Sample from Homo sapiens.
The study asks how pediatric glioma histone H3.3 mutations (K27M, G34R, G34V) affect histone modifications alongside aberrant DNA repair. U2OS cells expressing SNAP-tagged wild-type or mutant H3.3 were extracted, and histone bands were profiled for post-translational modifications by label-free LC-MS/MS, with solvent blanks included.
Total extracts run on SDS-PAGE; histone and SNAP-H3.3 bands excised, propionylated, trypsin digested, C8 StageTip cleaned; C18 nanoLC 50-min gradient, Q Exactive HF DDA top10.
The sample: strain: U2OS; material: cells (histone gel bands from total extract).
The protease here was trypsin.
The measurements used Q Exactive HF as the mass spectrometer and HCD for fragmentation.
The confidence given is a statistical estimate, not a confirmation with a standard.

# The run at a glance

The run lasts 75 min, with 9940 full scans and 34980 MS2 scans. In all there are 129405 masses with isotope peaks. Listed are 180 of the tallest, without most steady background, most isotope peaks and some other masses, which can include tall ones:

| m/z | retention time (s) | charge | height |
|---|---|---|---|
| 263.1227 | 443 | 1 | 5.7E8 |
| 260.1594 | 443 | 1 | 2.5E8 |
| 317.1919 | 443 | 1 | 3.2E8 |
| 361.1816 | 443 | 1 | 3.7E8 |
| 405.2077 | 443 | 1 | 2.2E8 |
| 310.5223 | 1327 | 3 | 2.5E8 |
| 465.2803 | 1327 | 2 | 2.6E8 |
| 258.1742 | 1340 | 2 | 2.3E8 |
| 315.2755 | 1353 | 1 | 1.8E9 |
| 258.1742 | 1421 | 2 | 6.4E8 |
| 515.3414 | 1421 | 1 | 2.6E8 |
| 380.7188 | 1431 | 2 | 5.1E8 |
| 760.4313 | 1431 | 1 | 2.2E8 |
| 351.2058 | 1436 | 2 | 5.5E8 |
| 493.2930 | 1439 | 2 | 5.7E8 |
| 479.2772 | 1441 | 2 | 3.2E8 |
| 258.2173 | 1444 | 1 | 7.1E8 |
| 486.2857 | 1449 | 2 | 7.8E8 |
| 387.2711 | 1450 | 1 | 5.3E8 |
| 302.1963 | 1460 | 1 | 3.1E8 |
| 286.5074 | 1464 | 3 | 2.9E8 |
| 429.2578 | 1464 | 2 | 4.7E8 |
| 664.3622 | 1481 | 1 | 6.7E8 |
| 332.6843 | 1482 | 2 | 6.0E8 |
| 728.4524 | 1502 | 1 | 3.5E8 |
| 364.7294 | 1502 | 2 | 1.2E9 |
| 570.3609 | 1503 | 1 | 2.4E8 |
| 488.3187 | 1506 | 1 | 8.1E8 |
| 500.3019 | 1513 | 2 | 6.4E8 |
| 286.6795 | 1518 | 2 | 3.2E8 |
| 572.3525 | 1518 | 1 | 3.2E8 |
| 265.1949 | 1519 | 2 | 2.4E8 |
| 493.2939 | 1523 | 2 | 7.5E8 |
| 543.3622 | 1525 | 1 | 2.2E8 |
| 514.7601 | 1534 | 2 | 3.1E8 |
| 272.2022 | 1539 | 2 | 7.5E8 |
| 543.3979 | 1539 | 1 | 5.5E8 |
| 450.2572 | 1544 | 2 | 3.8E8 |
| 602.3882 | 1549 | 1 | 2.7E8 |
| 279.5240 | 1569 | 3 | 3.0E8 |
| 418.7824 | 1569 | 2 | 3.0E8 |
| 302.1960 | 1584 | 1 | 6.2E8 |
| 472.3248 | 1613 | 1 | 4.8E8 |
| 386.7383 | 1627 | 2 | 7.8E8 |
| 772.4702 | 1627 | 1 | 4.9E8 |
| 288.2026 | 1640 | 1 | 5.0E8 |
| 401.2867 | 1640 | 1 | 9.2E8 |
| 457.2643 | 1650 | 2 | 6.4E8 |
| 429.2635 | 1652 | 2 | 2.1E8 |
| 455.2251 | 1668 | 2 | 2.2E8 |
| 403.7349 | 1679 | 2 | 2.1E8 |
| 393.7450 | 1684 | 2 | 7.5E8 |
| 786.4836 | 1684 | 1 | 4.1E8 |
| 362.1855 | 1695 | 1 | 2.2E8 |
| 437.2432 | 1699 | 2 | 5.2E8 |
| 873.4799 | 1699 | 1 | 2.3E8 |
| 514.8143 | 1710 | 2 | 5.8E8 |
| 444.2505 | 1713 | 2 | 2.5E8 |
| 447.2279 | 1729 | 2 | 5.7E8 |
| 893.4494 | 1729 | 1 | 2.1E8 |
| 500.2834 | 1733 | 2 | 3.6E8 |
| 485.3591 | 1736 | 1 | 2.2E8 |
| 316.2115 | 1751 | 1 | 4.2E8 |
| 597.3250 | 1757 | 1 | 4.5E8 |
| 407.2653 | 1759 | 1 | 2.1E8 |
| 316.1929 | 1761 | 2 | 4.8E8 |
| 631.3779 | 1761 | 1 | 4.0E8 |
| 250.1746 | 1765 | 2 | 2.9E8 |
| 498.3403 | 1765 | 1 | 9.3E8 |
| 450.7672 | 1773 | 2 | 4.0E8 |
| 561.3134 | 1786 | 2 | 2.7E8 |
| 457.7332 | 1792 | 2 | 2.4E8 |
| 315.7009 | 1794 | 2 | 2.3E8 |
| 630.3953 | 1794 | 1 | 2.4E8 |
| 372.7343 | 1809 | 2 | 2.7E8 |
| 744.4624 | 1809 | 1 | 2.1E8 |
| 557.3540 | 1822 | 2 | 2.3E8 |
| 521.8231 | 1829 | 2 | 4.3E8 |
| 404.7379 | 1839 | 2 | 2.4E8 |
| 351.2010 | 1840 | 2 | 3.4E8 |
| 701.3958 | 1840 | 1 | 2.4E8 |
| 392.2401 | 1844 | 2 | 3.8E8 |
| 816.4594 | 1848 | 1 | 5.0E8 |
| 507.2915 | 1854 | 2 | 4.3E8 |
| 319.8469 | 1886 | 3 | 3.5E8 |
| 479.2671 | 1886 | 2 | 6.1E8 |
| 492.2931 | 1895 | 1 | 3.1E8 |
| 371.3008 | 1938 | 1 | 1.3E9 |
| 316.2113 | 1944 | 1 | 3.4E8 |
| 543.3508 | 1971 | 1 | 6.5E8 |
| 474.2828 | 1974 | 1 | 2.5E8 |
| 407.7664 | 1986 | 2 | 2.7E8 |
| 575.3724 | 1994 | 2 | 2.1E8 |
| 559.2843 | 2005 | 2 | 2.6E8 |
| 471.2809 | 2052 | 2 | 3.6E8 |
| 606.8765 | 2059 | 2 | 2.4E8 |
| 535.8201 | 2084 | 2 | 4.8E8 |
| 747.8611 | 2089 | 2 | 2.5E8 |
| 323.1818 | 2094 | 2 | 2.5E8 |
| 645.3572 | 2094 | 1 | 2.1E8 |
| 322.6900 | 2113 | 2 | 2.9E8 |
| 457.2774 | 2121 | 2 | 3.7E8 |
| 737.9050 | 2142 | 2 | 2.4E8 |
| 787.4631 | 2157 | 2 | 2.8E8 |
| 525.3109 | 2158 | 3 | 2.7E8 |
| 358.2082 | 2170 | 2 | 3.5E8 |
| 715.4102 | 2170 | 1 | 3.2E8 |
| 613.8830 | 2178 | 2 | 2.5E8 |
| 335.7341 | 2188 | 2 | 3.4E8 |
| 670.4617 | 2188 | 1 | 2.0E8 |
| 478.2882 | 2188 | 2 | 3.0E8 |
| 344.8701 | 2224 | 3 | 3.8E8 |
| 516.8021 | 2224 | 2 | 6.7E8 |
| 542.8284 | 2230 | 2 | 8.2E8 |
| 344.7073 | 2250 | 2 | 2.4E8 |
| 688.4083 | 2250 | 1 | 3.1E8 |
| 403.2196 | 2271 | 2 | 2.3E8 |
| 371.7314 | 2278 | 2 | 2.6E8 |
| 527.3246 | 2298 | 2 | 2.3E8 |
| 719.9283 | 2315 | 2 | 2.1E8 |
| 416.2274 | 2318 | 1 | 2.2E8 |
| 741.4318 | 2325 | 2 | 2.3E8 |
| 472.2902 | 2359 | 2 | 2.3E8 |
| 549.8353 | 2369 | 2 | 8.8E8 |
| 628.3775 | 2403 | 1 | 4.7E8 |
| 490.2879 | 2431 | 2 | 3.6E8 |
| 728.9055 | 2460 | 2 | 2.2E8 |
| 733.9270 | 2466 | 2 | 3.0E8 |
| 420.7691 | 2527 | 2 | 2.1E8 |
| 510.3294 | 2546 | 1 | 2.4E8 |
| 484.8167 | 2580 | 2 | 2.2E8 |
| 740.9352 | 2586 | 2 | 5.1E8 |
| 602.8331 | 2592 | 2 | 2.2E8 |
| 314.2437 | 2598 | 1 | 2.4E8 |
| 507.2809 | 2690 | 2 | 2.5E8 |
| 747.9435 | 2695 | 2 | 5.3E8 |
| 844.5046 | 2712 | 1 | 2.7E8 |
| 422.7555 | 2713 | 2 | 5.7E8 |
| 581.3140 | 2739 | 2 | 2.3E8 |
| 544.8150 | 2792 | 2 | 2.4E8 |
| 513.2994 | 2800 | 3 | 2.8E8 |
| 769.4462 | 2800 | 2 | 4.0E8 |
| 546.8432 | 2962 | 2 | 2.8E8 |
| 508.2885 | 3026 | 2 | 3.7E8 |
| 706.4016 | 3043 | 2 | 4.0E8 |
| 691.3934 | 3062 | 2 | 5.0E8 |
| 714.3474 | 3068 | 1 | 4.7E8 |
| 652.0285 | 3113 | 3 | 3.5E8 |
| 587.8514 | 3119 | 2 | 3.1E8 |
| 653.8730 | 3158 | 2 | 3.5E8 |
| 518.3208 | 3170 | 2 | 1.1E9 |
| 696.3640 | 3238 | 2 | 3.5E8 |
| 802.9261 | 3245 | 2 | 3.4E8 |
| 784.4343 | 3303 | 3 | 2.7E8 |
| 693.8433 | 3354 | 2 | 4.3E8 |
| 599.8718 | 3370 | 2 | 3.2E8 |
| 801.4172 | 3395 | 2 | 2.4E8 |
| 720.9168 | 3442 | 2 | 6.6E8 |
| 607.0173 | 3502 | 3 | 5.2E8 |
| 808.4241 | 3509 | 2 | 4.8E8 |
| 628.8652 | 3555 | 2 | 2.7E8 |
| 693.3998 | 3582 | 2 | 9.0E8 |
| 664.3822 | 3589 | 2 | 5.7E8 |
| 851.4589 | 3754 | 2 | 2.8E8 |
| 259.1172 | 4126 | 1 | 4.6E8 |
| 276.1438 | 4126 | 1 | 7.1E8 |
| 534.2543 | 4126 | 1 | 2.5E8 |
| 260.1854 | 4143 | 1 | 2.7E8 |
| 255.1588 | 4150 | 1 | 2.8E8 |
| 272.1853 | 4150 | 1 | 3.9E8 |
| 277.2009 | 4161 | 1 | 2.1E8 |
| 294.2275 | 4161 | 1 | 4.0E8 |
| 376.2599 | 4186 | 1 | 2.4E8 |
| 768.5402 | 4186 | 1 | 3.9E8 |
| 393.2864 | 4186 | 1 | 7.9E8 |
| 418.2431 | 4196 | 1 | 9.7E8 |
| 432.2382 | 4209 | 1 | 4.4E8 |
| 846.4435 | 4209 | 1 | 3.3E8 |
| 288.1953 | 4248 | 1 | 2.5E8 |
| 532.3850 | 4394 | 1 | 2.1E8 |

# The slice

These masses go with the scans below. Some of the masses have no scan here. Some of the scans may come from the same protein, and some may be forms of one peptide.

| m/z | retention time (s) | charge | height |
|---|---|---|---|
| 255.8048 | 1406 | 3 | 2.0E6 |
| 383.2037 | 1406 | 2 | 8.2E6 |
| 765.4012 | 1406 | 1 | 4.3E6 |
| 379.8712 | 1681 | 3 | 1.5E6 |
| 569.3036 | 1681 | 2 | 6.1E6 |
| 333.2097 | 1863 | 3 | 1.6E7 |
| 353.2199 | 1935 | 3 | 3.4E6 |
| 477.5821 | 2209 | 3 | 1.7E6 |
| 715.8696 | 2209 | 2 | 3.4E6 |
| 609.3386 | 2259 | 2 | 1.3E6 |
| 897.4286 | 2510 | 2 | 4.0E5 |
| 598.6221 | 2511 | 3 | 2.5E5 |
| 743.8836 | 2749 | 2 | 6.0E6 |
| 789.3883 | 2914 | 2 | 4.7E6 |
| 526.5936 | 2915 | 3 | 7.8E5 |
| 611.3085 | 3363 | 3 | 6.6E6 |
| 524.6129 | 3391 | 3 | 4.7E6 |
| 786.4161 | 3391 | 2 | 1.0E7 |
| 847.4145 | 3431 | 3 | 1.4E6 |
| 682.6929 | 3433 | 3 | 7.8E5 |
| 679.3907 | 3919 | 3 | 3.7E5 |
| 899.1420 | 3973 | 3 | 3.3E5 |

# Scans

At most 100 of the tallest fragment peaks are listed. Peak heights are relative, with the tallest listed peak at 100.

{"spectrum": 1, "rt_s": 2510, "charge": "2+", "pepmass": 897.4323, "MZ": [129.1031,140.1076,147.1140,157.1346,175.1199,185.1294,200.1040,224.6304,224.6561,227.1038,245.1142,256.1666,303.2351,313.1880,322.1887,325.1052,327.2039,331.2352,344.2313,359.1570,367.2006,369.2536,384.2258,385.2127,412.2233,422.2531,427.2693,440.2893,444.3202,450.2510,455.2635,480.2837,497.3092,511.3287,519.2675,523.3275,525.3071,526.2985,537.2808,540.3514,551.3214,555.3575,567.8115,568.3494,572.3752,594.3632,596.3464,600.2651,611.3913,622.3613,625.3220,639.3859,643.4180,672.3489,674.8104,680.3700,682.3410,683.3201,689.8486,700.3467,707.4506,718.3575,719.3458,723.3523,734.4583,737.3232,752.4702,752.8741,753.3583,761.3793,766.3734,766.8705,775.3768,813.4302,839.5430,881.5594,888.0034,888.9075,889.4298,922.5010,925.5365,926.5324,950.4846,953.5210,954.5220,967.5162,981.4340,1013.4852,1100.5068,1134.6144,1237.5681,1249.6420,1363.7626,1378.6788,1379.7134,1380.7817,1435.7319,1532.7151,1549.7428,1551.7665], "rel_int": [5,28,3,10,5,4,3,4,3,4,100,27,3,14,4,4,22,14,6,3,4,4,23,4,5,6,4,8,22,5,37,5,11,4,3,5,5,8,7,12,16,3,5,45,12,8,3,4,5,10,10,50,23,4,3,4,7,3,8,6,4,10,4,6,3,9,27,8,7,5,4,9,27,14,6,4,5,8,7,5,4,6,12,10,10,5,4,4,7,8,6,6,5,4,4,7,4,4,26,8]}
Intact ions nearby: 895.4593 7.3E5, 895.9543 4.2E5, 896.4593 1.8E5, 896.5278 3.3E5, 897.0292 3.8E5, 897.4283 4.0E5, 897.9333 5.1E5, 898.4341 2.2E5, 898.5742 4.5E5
First choice: ALQHSYLHK(prop)DEGNPE
Match probability: 90%
From: Cyclin-dependent kinase 4 (CDK4, P11802)
Ion assignments: y2+ (245.1142) | y3+ (359.1570) | y8+ (981.4340) | b2+ (185.1294) | b3+ (313.1880) | b4+ (450.2510) | b5+ (537.2808) | b6+ (700.3467) | b7+ (813.4302) | b8+ (950.4846) | b9+ (1134.6144) | b9++ (567.8115) | b10+ (1249.6420) | b10++ (625.3220) | b11+ (1378.6788) | b11++ (689.8486) | b12++ (718.3575) | b13+ (1549.7428) | b13++ (775.3768) | y2-H2O+ (227.1038) | b5-H2O+ (519.2675) | b6-H2O+ (682.3410) | b6-NH3+ (683.3201) | b13-NH3+ (1532.7151) | b13-H2O++ (766.3734) | b13-NH3++ (766.8705) | a2+ (157.1346) | a4+ (422.2531) | a6+ (672.3489) | prec-NH3++ (888.9075)

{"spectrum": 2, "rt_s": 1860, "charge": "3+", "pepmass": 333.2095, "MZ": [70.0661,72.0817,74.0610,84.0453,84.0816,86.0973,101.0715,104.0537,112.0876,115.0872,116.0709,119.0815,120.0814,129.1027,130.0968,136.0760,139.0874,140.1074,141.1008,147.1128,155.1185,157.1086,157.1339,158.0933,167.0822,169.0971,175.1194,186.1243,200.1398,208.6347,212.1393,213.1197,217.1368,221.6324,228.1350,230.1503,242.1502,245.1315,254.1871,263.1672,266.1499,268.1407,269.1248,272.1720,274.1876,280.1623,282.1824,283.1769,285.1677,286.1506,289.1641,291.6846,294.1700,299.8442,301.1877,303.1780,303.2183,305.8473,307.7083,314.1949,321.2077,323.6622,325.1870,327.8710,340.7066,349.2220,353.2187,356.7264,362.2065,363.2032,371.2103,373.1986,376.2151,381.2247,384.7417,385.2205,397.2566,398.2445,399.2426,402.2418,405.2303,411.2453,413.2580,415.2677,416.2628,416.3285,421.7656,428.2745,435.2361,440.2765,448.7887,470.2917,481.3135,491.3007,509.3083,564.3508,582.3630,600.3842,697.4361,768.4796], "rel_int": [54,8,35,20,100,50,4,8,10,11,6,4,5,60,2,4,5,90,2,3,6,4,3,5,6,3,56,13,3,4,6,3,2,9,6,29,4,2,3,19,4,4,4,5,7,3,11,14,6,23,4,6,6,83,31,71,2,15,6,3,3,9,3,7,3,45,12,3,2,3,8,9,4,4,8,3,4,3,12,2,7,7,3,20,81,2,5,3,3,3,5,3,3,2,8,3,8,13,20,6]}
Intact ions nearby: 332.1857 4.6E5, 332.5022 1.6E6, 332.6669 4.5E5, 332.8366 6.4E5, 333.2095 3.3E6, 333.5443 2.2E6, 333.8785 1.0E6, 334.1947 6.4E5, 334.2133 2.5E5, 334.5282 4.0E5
First choice: unknown

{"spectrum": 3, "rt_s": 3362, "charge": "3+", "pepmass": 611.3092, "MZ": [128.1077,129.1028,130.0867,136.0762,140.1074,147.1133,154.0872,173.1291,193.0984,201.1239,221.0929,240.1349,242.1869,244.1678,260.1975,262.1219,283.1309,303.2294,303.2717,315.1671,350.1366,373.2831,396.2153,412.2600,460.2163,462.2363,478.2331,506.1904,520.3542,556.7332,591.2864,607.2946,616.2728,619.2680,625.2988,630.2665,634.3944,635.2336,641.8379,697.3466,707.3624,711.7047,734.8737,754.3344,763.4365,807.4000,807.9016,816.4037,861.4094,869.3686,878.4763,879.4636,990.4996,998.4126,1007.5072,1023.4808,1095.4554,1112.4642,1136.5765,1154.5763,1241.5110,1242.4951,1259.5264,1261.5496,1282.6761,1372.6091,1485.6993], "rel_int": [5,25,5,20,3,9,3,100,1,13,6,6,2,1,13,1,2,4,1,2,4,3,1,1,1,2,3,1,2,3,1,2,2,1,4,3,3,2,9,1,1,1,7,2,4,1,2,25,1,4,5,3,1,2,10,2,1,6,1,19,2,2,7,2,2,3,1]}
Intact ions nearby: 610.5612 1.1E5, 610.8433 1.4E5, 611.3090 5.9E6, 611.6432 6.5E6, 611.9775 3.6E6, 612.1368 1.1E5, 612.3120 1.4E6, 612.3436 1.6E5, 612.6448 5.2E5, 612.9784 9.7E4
First choice: SIYGEKFEDENFILK
Match probability: 99%
From: Peptidyl-prolyl cis-trans isomerase A (PPIA, P62937)
Ion assignments: y1+ (147.1133) | y2+ (260.1975) | y3+ (373.2831) | y4+ (520.3542) | y5+ (634.3944) | y6+ (763.4365) | y8+ (1007.5072) | y9+ (1154.5763) | y10+ (1282.6761) | y10++ (641.8379) | y12++ (734.8737) | y13++ (816.4037) | b2+ (201.1239) | y1-H2O+ (129.1028) | y1-NH3+ (130.0867) | y2-H2O+ (242.1869) | b7-H2O+ (807.4000) | a2+ (173.1291) | internal YG-CO (193.0984) | internal YG (221.0929) | internal NF (262.1219) | internal GEK (315.1671) | internal YGE (350.1366) | internal GEKF (462.2363) | internal YGEK (478.2331) | internal DENF (506.1904) | Y immonium (136.0762)

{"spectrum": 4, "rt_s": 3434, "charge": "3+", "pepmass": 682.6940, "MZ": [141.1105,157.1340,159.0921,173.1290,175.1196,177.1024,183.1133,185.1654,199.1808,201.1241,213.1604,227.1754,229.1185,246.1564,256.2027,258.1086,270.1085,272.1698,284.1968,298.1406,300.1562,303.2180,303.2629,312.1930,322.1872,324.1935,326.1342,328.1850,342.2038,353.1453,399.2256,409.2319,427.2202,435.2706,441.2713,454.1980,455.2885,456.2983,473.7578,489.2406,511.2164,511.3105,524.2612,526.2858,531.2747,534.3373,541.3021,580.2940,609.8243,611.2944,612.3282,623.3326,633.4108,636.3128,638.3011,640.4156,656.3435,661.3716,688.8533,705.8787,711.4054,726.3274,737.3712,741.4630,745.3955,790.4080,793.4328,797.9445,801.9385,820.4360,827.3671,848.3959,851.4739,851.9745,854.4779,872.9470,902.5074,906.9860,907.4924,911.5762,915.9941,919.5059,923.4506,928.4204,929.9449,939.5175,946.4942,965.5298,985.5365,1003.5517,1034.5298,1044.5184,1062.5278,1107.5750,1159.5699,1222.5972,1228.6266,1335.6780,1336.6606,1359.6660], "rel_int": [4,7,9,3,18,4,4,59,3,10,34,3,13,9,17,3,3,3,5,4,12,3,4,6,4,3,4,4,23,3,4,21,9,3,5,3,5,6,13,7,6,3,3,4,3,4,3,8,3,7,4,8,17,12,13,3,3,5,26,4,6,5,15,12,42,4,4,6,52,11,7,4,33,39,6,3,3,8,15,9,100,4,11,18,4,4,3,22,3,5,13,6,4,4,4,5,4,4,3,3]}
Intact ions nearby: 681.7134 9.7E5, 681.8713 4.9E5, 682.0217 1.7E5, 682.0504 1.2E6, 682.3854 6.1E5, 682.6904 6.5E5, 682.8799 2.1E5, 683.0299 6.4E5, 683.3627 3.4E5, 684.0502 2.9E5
First choice: K(prop)VQEAVLDK(prop)WVNDPHR
Match probability: 90%
From: Golgi phosphoprotein 3 (GOLPH3, Q9H4A6)
Ion assignments: y1+ (175.1196) | y3+ (409.2319) | y4+ (524.2612) | y5+ (638.3011) | y6+ (737.3712) | y7+ (923.4506) | y8+ (1107.5750) | y9+ (1222.5972) | y10+ (1335.6780) | b2+ (284.1968) | b4+ (541.3021) | b5+ (612.3282) | b6+ (711.4054) | b8+ (939.5175) | y14-H2O++ (872.9470) | a1+ (157.1340) | a2+ (256.2027) | W immonium (159.0921)

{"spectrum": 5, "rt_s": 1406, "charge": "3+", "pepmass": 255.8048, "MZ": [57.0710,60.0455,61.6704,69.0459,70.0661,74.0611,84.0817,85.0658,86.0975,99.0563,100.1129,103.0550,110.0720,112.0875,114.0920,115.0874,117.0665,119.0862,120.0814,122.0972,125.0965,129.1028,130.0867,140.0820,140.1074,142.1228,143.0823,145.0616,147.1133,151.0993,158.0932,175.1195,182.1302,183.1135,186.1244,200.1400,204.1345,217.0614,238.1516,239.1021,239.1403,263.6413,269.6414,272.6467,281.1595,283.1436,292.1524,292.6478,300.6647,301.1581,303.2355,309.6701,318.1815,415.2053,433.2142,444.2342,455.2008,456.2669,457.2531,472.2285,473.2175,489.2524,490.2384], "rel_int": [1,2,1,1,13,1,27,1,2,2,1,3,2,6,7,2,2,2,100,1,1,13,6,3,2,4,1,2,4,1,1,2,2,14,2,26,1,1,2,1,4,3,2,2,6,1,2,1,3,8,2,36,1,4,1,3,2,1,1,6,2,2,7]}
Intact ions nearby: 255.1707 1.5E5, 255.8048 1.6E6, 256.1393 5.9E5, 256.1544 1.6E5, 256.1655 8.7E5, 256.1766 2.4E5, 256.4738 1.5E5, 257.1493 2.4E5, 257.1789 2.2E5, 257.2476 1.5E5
First choice: FGSRNGK
Match probability: 95%
From: Peptidyl-prolyl cis-trans isomerase A (PPIA, P62937)
Ion assignments: y1+ (147.1133) | y1++ (74.0611) | y2+ (204.1345) | y3+ (318.1815) | y5++ (281.1595) | y6++ (309.6701) | y1-H2O+ (129.1028) | y1-NH3+ (130.0867) | y2-H2O+ (186.1244) | y4-H2O+ (456.2669) | y4-NH3+ (457.2531) | y5-NH3++ (272.6467) | y6-H2O++ (300.6647) | y6-NH3++ (301.1581) | internal GS-CO (117.0665) | internal GS (145.0616) | internal GSRN (415.2053) | S immonium (60.0455) | K-NH3 immonium (84.0817) | R-NH3 immonium (112.0875) | F immonium (120.0814)

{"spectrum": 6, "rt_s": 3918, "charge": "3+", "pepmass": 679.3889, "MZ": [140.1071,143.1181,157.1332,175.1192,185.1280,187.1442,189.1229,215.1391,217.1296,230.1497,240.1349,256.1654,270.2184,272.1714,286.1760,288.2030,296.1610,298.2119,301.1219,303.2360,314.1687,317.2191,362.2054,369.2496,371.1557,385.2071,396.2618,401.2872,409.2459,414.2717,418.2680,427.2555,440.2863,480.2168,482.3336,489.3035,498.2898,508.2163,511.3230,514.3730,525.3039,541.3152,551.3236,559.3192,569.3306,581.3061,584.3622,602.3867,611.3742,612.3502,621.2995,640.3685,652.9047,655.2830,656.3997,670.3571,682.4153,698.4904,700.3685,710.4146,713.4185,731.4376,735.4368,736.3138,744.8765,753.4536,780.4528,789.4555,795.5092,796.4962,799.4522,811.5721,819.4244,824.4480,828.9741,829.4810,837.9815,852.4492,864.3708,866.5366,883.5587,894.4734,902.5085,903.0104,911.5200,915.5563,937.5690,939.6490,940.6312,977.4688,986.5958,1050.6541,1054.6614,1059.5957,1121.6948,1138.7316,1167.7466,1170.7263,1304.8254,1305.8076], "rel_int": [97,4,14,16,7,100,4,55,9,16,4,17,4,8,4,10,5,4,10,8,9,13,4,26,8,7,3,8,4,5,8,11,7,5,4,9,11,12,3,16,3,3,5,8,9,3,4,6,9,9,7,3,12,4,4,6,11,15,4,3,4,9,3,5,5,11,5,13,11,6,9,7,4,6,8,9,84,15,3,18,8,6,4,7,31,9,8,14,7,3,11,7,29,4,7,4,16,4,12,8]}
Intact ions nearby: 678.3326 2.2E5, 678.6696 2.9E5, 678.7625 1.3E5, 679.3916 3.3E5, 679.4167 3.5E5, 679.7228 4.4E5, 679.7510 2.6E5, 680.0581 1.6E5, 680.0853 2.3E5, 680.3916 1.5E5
First choice: TLFPGTDHIDQLK(prop)LILR
Match probability: 90%
From: Mitogen-activated protein kinase 14 (MAPK14, Q16539)
Ion assignments: y1+ (175.1192) | y2+ (288.2030) | y3+ (401.2872) | y4+ (514.3730) | y5+ (698.4904) | y6+ (811.5721) | y7+ (939.6490) | y8+ (1054.6614) | y9+ (1167.7466) | y10+ (1304.8254) | y10++ (652.9047) | y11++ (710.4146) | y13++ (789.4555) | y14++ (837.9815) | y15++ (911.5200) | b2+ (215.1391) | b3+ (362.2054) | y13-H2O++ (780.4528) | y14-H2O++ (828.9741) | y14-NH3++ (829.4810) | y15-H2O++ (902.5085) | y15-NH3++ (903.0104) | a2+ (187.1442) | internal LK(prop)-CO (270.2184) | internal LK(prop) (298.2119) | internal PGTD (371.1557) | internal PGTDH (508.2163) | internal PGTDHI (621.2995)

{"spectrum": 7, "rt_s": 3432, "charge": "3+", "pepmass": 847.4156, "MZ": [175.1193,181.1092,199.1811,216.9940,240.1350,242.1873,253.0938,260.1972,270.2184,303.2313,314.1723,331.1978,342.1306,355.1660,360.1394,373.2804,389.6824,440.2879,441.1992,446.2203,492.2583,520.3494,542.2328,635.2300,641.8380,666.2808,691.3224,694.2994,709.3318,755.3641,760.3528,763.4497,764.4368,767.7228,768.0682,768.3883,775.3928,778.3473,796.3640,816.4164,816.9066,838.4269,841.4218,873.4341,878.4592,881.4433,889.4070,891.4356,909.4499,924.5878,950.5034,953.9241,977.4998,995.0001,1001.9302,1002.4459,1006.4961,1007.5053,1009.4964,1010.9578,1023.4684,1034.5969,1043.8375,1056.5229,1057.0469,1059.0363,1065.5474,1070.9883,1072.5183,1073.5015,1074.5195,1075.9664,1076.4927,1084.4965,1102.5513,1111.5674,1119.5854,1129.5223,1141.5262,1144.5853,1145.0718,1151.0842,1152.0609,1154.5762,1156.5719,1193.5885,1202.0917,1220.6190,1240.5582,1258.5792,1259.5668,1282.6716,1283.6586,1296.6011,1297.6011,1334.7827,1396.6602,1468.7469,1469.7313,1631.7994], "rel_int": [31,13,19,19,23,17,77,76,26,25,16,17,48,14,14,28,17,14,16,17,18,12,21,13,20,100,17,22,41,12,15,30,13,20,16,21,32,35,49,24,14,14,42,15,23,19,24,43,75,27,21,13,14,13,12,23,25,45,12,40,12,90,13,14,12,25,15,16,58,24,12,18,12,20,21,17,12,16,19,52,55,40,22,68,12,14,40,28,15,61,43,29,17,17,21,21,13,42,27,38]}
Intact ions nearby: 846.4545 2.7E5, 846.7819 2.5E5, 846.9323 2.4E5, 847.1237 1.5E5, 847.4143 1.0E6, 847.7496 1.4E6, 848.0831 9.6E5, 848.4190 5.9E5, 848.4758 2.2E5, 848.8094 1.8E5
Against scan 3, the neutral mass is about 708.32 Da heavier. Shared peaks include that scan's y3+, y4+, y6+, y8+, y9+, y10+, y10++ and y13++. Moved by the same mass: scan 3's b2+ to 909.4499 (b9+ here).
First choice: HNGTGGK(cam)SIYGEKFEDENFILK
Match probability: 70%
From: Peptidyl-prolyl cis-trans isomerase A (PPIA, P62937), if the peptide is right
Ion assignments: y2+ (260.1972) | y3+ (373.2804) | y4+ (520.3494) | y6+ (763.4497) | y7+ (878.4592) | y8+ (1007.5053) | y9+ (1154.5762) | y10+ (1282.6716) | y10++ (641.8380) | y12+ (1468.7469) | y13+ (1631.7994) | y13++ (816.4164) | y20++ (1145.0718) | y21++ (1202.0917) | b7+ (709.3318) | b7++ (355.1660) | b8+ (796.3640) | b9+ (909.4499) | b10+ (1072.5183) | b11+ (1129.5223) | b12+ (1258.5792) | b16++ (889.4070) | b17++ (953.9241) | b18++ (1010.9578) | b19++ (1084.4965) | y2-H2O+ (242.1873) | y18-H2O++ (1057.0469) | y21-NH3++ (1193.5885) | b7-H2O+ (691.3224) | b8-H2O+ (778.3473) | b8-H2O++ (389.6824) | b9-H2O+ (891.4356) | b9-H2O++ (446.2203) | b12-H2O+ (1240.5582) | b18-H2O++ (1001.9302) | b18-NH3++ (1002.4459) | b19-NH3++ (1075.9664) | prec-H2O+++ (841.4218)

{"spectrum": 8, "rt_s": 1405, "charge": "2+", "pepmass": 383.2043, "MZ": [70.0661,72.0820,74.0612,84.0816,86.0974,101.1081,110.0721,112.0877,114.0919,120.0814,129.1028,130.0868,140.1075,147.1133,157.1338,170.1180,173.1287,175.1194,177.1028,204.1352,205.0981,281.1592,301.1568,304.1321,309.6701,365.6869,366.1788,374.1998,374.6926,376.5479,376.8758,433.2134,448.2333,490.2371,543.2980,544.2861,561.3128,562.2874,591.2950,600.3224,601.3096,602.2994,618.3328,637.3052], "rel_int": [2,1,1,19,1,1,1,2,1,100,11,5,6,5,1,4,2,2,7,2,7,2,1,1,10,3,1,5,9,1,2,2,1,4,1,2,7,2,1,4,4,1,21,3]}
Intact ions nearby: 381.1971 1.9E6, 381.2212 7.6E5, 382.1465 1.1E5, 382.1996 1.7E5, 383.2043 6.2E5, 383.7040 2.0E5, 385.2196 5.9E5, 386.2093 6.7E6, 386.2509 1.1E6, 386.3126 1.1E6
Same neutral mass as scan 5, in a different charge state and at about the same time. Recurring here: scan 5's y1+, y2+, y5++ and y6++.
First choice: FGSRNGK
Match probability: 95%
From: Peptidyl-prolyl cis-trans isomerase A (PPIA, P62937)
Ion assignments: y1+ (147.1133) | y2+ (204.1352) | y5+ (561.3128) | y5++ (281.1592) | y6+ (618.3328) | y6++ (309.6701) | b2+ (205.0981) | b4+ (448.2333) | y1-H2O+ (129.1028) | y1-NH3+ (130.0868) | y5-H2O+ (543.2980) | y5-NH3+ (544.2861) | y6-H2O+ (600.3224) | y6-NH3+ (601.3096) | y6-NH3++ (301.1568) | a2+ (177.1028) | prec-H2O++ (374.1998) | prec-NH3++ (374.6926) | K-NH3 immonium (84.0816) | K immonium (101.1081) | R-NH3 immonium (112.0877) | F immonium (120.0814)

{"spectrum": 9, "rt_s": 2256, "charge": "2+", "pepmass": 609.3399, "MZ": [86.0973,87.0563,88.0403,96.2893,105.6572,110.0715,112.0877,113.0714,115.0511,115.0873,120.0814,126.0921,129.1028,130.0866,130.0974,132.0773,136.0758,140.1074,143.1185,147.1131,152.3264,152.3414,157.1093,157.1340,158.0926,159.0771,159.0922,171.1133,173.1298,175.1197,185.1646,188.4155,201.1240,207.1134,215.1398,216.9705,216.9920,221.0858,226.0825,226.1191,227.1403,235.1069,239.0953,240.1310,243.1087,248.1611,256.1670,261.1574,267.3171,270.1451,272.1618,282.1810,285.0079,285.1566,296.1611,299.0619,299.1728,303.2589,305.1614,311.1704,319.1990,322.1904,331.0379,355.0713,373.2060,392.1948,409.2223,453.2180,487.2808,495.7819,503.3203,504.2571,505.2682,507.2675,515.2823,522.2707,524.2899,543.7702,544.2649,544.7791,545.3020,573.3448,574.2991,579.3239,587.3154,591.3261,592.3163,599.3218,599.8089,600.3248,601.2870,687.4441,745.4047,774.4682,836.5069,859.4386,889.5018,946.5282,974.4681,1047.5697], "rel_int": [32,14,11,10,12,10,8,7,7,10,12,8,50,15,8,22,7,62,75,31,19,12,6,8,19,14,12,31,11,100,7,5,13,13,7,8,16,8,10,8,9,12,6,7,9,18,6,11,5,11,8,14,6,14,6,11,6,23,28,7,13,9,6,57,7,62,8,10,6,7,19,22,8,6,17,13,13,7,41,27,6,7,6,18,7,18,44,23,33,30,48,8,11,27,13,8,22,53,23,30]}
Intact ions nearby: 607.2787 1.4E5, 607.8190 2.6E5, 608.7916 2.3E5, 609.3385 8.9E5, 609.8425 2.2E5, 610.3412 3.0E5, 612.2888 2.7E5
First choice: GLTGDSK(prop)K(prop)ATK
Match probability: 90%
From: p21-activated protein kinase-interacting protein 1 (PAK1IP1, Q9NWT1)
Ion assignments: y1+ (147.1131) | y2+ (248.1611) | y3+ (319.1990) | y4+ (503.3203) | y5+ (687.4441) | y6+ (774.4682) | y7+ (889.5018) | y8+ (946.5282) | y9+ (1047.5697) | y9++ (524.2899) | b2+ (171.1133) | b3+ (272.1618) | y1-H2O+ (129.1028) | y1-NH3+ (130.0866) | y9-H2O++ (515.2823) | b4-H2O+ (311.1704) | a2+ (143.1185) | L/I immonium (86.0973) | D immonium (88.0403)

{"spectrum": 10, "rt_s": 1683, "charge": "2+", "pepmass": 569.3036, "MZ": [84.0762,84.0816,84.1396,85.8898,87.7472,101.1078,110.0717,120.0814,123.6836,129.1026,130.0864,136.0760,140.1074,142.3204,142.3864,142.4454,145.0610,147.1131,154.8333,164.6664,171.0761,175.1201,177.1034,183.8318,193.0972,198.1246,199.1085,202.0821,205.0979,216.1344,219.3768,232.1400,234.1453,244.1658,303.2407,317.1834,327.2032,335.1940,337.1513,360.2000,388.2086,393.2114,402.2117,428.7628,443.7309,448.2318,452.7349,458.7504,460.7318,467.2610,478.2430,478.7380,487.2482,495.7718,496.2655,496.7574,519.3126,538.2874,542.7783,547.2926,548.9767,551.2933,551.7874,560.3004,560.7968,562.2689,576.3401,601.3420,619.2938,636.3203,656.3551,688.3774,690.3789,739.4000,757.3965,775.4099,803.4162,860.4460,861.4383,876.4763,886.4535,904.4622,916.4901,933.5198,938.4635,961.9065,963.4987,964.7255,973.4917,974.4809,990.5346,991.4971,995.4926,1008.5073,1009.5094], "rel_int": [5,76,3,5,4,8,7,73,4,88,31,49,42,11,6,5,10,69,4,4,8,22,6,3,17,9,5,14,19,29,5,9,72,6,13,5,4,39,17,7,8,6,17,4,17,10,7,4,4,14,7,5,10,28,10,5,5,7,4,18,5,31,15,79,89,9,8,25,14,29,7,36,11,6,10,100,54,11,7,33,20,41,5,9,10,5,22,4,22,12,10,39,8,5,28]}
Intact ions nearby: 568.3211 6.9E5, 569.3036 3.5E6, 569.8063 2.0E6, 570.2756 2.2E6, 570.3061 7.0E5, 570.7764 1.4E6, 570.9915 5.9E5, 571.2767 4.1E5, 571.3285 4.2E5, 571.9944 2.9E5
Against scan 8, the neutral mass is about 372.20 Da heavier. The peaks in common include that scan's b2+, b4+ and y1+. Shifted by that mass, divided by the ion's charge: scan 8's y2+ to 576.3401 (y5+ here), y5+ to 933.5198 (y8+ here), y5++ to 467.2610 (y8++ here), y6+ to 990.5346 (y9+ here), y6++ to 495.7718 (y9++ here).
First choice: FGSRNGK(prop)TSK
Match probability: 90%
From: Peptidyl-prolyl cis-trans isomerase A (PPIA, P62937)
Ion assignments: y1+ (147.1131) | y2+ (234.1453) | y3+ (335.1940) | y4+ (519.3126) | y5+ (576.3401) | y6+ (690.3789) | y8+ (933.5198) | y8++ (467.2610) | y9+ (990.5346) | y9++ (495.7718) | b2+ (205.0979) | b4+ (448.2318) | b5+ (562.2689) | b6+ (619.2938) | b7+ (803.4162) | b7++ (402.2117) | b8+ (904.4622) | b8++ (452.7349) | b9+ (991.4971) | y1-H2O+ (129.1026) | y1-NH3+ (130.0864) | y2-H2O+ (216.1344) | y3-H2O+ (317.1834) | y8-NH3+ (916.4901) | y8-NH3++ (458.7504) | b7-H2O++ (393.2114) | b8-H2O+ (886.4535) | b8-H2O++ (443.7309) | b9-H2O+ (973.4917) | b9-NH3+ (974.4809) | b9-H2O++ (487.2482) | a2+ (177.1034) | a8+ (876.4763) | a9+ (963.4987) | prec-H2O++ (560.3004) | prec-NH3++ (560.7968) | internal GS (145.0610) | K-NH3 immonium (84.0816) | K immonium (101.1078) | F immonium (120.0814)

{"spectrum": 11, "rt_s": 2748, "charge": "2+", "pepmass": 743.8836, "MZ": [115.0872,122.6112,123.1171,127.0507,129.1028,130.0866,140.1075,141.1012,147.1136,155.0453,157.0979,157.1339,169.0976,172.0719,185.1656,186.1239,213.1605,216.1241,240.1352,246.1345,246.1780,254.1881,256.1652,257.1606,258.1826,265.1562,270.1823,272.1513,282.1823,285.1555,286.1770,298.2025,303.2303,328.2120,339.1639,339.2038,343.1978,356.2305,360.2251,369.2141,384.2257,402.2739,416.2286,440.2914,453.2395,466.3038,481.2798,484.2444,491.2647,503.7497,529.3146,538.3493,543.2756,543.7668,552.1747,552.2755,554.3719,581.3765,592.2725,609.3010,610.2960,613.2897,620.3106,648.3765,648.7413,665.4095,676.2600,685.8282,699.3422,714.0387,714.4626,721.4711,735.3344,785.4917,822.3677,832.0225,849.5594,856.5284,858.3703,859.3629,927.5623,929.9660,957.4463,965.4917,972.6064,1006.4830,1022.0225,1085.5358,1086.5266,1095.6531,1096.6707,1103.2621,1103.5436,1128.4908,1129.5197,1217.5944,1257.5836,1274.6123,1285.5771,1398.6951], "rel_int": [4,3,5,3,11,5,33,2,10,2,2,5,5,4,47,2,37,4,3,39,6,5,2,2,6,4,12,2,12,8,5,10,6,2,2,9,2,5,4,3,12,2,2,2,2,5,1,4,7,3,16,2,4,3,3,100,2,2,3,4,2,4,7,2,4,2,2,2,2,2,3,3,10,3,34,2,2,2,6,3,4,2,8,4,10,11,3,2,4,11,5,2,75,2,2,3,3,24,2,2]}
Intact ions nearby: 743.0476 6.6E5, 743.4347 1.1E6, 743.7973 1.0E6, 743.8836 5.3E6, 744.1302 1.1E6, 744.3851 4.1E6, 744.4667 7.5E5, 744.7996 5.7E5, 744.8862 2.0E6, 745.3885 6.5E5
First choice: VLGNPK(prop)SDEMNVK
Match probability: 90%
From: Myosin light polypeptide 6 (MYL6, P60660)
Ion assignments: y1+ (147.1136) | y2+ (246.1780) | y3+ (360.2251) | y4+ (491.2647) | y5+ (620.3106) | y6+ (735.3344) | y7+ (822.3677) | y8+ (1006.4830) | y8++ (503.7497) | y9+ (1103.5436) | y9++ (552.2755) | y10+ (1217.5944) | y10++ (609.3010) | y11+ (1274.6123) | b2+ (213.1605) | b3+ (270.1823) | b4+ (384.2257) | b5+ (481.2798) | b6+ (665.4095) | y1-H2O+ (129.1028) | y1-NH3+ (130.0866) | y3-NH3+ (343.1978) | y9-H2O+ (1085.5358) | y9-NH3+ (1086.5266) | y9-H2O++ (543.2756) | y9-NH3++ (543.7668) | y11-NH3+ (1257.5836) | y12-NH3++ (685.8282) | b6-NH3+ (648.3765) | a2+ (185.1656) | a4+ (356.2305) | internal GN (172.0719) | internal PK(prop)-CO (254.1881) | internal PK(prop) (282.1823) | internal LGN (285.1555) | internal PK(prop)S (369.2141) | internal PK(prop)SD (484.2444) | internal PK(prop)SDE (613.2897)

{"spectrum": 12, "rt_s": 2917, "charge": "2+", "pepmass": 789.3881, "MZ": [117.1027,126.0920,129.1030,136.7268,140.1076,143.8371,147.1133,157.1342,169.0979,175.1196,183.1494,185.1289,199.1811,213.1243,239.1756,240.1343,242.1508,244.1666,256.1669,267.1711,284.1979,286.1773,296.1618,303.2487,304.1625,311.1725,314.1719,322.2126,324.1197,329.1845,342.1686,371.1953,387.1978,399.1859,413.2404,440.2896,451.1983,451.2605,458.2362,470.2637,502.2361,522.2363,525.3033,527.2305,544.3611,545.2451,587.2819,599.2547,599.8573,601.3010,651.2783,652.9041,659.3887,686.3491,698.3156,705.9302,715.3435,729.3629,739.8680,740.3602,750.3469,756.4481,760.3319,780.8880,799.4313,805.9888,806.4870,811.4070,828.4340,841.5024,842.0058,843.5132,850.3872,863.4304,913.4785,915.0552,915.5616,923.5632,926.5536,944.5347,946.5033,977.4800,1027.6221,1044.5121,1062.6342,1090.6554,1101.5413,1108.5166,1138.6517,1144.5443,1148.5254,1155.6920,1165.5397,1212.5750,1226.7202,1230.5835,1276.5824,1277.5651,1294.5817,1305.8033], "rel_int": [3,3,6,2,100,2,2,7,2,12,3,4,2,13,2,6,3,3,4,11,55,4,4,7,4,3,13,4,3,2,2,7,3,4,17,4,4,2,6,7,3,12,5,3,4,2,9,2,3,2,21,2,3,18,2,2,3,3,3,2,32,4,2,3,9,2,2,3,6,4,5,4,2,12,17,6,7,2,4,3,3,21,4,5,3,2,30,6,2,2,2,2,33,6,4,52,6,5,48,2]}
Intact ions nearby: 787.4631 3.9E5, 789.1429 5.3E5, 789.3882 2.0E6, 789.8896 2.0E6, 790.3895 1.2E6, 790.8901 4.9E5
First choice: VK(prop)EGMNIVEAM(ox)ER
Match probability: 90%
From: Peptidyl-prolyl cis-trans isomerase A (PPIA, P62937)
Ion assignments: y1+ (175.1196) | y2+ (304.1625) | y3+ (451.1983) | y4+ (522.2363) | y5+ (651.2783) | y6+ (750.3469) | y7+ (863.4304) | y8+ (977.4800) | y9+ (1108.5166) | y10+ (1165.5397) | y11+ (1294.5817) | b2+ (284.1979) | b3+ (413.2404) | b4+ (470.2637) | b5+ (601.3010) | b6+ (715.3435) | b7+ (828.4340) | y3-CH4SO+ (387.1978) | y4-CH4SO+ (458.2362) | y5-CH4SO+ (587.2819) | y6-CH4SO+ (686.3491) | y7-CH4SO+ (799.4313) | y8-CH4SO+ (913.4785) | y9-CH4SO+ (1044.5121) | y10-CH4SO+ (1101.5413) | y11-CH4SO+ (1230.5835) | y11-NH3+ (1277.5651) | b2-NH3+ (267.1711) | b6-NH3+ (698.3156) | b7-NH3+ (811.4070) | internal K(prop)EG (371.1953) | internal K(prop)EGM (502.2361)

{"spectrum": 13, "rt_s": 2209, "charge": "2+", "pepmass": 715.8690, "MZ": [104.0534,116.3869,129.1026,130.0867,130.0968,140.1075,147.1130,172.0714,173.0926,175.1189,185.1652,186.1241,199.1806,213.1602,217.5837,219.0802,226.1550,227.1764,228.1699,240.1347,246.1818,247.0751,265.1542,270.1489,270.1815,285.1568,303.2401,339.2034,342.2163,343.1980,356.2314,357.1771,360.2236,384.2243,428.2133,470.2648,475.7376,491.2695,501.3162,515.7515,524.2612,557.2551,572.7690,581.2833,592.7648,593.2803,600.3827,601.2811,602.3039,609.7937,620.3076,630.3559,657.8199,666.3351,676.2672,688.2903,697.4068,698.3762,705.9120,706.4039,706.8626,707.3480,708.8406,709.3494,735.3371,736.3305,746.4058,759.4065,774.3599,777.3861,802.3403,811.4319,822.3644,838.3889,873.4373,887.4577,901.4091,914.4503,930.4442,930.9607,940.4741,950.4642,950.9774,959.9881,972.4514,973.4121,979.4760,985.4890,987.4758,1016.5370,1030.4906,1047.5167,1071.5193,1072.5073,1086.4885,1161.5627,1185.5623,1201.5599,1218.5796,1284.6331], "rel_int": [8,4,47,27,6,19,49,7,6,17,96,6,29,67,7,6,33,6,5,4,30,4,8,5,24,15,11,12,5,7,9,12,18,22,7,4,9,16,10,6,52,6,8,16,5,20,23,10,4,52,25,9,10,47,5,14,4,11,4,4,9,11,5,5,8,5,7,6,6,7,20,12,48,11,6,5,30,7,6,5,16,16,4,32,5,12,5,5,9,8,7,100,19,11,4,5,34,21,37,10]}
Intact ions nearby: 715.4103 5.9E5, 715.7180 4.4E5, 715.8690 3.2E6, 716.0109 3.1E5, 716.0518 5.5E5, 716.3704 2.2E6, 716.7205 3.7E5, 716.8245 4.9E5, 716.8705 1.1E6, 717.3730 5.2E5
Against scan 11, this peptide measures about 56.03 Da lighter. The peaks in common include that scan's b4+, y1+, y2+, y3+, y4+, y5+, y6+ and y7+. Moved by the same mass, divided by the ion's charge: that scan's y8+ to 950.4642, y8++ to 475.7376, y9+ to 1047.5167, y9++ to 524.2612, y10+ to 1161.5627.
First choice: VLGNPKSDEMNVK
Match probability: 99%
From: Myosin light polypeptide 6 (MYL6, P60660)
Ion assignments: y1+ (147.1130) | y2+ (246.1818) | y3+ (360.2236) | y4+ (491.2695) | y5+ (620.3076) | y6+ (735.3371) | y7+ (822.3644) | y8+ (950.4642) | y8++ (475.7376) | y9+ (1047.5167) | y9++ (524.2612) | y10+ (1161.5627) | y10++ (581.2833) | y11+ (1218.5796) | y11++ (609.7937) | y12++ (666.3351) | b2+ (213.1602) | b3+ (270.1815) | b4+ (384.2243) | b8+ (811.4319) | b9+ (940.4741) | b10+ (1071.5193) | b11+ (1185.5623) | b11++ (593.2803) | b12+ (1284.6331) | y1-H2O+ (129.1026) | y1-NH3+ (130.0867) | y2-H2O+ (228.1699) | y3-H2O+ (342.2163) | y3-NH3+ (343.1980) | y9-NH3+ (1030.4906) | y9-NH3++ (515.7515) | y10-NH3++ (572.7690) | y11-NH3+ (1201.5599) | y11-NH3++ (601.2811) | y12-NH3++ (657.8199) | a2+ (185.1652) | a4+ (356.2314) | prec-H2O++ (706.8626) | internal GN (172.0714) | internal PK (226.1550) | internal LGN (285.1568) | internal PKSD (428.2133) | internal PKSDE (557.2551) | M immonium (104.0534)

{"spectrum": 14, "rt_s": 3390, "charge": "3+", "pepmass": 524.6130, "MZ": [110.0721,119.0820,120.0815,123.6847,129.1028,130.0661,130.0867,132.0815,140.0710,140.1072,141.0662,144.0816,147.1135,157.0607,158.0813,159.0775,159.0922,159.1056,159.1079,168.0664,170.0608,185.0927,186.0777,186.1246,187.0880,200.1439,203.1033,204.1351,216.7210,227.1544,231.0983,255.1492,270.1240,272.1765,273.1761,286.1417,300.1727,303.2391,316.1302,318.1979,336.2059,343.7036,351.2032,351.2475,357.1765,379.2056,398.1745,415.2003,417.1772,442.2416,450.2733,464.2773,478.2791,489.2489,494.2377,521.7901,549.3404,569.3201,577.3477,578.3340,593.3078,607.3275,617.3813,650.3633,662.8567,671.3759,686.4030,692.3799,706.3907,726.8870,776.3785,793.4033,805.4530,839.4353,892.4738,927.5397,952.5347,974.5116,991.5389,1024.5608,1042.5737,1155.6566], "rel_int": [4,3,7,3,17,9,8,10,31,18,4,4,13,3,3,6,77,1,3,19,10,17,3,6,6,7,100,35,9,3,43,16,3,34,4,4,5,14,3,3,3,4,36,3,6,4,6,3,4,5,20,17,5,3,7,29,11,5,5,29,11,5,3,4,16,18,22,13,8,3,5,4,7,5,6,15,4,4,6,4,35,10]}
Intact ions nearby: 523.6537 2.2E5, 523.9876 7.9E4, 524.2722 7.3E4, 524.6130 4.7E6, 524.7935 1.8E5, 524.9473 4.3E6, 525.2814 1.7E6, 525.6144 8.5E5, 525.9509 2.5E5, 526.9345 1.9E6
First choice: TEWLDGK(prop)HVVFGK
Match probability: 90%
From: Peptidyl-prolyl cis-trans isomerase A (PPIA, P62937)
Ion assignments: y1+ (147.1135) | y2+ (204.1351) | y3+ (351.2032) | y4+ (450.2733) | y5+ (549.3404) | y6+ (686.4030) | y6++ (343.7036) | y8+ (927.5397) | y8++ (464.2773) | y9+ (1042.5737) | y9++ (521.7901) | y10+ (1155.6566) | y10++ (578.3340) | y11++ (671.3759) | b2+ (231.0983) | b3+ (417.1772) | y1-H2O+ (129.1028) | y1-NH3+ (130.0867) | y2-H2O+ (186.1246) | y9-H2O+ (1024.5608) | y10-H2O++ (569.3201) | y11-NH3++ (662.8567) | y12-H2O++ (726.8870) | a2+ (203.1033) | internal WL-CO (272.1765) | internal LDG (286.1417) | internal WL (300.1727) | internal EW (316.1302) | internal HVV (336.2059) | internal DGK(prop) (357.1765) | internal WLD (415.2003) | internal GK(prop)HV (478.2791) | internal DGK(prop)H (494.2377) | H immonium (110.0721) | F immonium (120.0815) | W immonium (159.0922)

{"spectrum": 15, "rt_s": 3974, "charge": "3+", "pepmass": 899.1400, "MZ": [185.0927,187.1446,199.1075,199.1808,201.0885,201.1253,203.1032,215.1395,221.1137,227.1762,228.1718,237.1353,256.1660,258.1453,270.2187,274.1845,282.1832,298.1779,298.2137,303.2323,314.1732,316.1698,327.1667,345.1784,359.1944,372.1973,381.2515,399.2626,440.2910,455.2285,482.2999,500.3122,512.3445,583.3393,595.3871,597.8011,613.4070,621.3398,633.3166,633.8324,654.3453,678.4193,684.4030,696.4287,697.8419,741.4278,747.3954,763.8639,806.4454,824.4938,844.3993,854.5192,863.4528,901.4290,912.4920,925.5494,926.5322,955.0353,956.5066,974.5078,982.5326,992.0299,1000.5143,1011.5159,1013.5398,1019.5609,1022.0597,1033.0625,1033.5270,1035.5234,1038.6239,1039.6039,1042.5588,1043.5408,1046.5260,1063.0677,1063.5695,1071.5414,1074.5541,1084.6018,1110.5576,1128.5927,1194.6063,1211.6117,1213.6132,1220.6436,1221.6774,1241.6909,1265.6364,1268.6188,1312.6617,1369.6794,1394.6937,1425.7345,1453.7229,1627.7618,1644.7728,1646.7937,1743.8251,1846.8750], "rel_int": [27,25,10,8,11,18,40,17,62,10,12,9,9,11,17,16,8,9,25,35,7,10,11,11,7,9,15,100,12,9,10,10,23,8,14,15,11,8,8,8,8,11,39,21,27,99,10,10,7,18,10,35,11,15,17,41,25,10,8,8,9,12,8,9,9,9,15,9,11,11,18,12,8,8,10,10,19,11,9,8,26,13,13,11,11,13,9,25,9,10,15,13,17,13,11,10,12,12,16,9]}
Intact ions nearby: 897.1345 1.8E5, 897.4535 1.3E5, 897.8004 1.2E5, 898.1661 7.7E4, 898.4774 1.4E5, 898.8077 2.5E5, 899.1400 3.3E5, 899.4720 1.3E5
First choice: MALSGQQQGPPVAEMMLALGPK(prop)EVR via the M+1 peak
Match probability: 90%
From: Nondiscriminating glutamyl-tRNA synthetase EARS2, mitochondrial (EARS2, Q5JPH6)
Ion assignments: y2+ (274.1845) | y5+ (684.4030) | y6+ (741.4278) | y7+ (854.5192) | y8+ (925.5494) | y9+ (1038.6239) | b3+ (316.1698) | b8+ (844.3993) | b9+ (901.4290) | b12+ (1194.6063) | b13+ (1265.6364) | b14+ (1394.6937) | internal LSG (258.1453) | internal LAL (298.2137)

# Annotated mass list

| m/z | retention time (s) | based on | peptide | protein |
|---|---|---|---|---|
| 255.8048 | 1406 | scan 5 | FGSRNGK | PPIA |
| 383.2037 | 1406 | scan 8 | FGSRNGK | PPIA |
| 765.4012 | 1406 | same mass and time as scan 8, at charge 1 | FGSRNGK | PPIA |
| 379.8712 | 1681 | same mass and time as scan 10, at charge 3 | FGSRNGK(prop)TSK | PPIA |
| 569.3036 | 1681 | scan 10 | FGSRNGK(prop)TSK | PPIA |
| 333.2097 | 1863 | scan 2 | unassigned | - |
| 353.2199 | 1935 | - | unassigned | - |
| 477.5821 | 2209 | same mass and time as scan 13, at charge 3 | VLGNPKSDEMNVK | MYL6 |
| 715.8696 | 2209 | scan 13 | VLGNPKSDEMNVK | MYL6 |
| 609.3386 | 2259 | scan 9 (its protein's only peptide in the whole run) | GLTGDSK(prop)K(prop)ATK | PAK1IP1 (rests on one peptide) |
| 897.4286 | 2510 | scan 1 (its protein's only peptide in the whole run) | ALQHSYLHK(prop)DEGNPE | CDK4 (rests on one peptide) |
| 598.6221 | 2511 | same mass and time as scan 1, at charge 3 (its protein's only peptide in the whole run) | ALQHSYLHK(prop)DEGNPE | CDK4 (rests on one peptide) |
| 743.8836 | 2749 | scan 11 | VLGNPK(prop)SDEMNVK | MYL6 |
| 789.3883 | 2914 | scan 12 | VK(prop)EGMNIVEAM(ox)ER | PPIA |
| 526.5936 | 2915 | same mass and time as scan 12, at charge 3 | VK(prop)EGMNIVEAM(ox)ER | PPIA |
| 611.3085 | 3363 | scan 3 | SIYGEKFEDENFILK | PPIA |
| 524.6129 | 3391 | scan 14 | TEWLDGK(prop)HVVFGK | PPIA |
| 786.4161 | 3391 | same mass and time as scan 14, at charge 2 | TEWLDGK(prop)HVVFGK | PPIA |
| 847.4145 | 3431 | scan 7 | HNGTGGK(cam)SIYGEKFEDENFILK (uncertain) | PPIA, if the peptide is right |
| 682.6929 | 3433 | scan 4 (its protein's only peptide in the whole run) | K(prop)VQEAVLDK(prop)WVNDPHR | GOLPH3 (rests on one peptide) |
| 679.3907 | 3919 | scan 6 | TLFPGTDHIDQLK(prop)LILR | MAPK14 |
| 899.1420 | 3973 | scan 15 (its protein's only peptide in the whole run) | MALSGQQQGPPVAEMMLALGPK(prop)EVR via the M+1 peak | EARS2 (rests on one peptide) |

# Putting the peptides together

- Scans 3, 5, 8, 10, 12 and 14: 5 peptides of Peptidyl-prolyl cis-trans isomerase A (PPIA, P62937). These scans cover residues 77-91 and 119-154 of its 165 residues. Scan 7 may belong here too.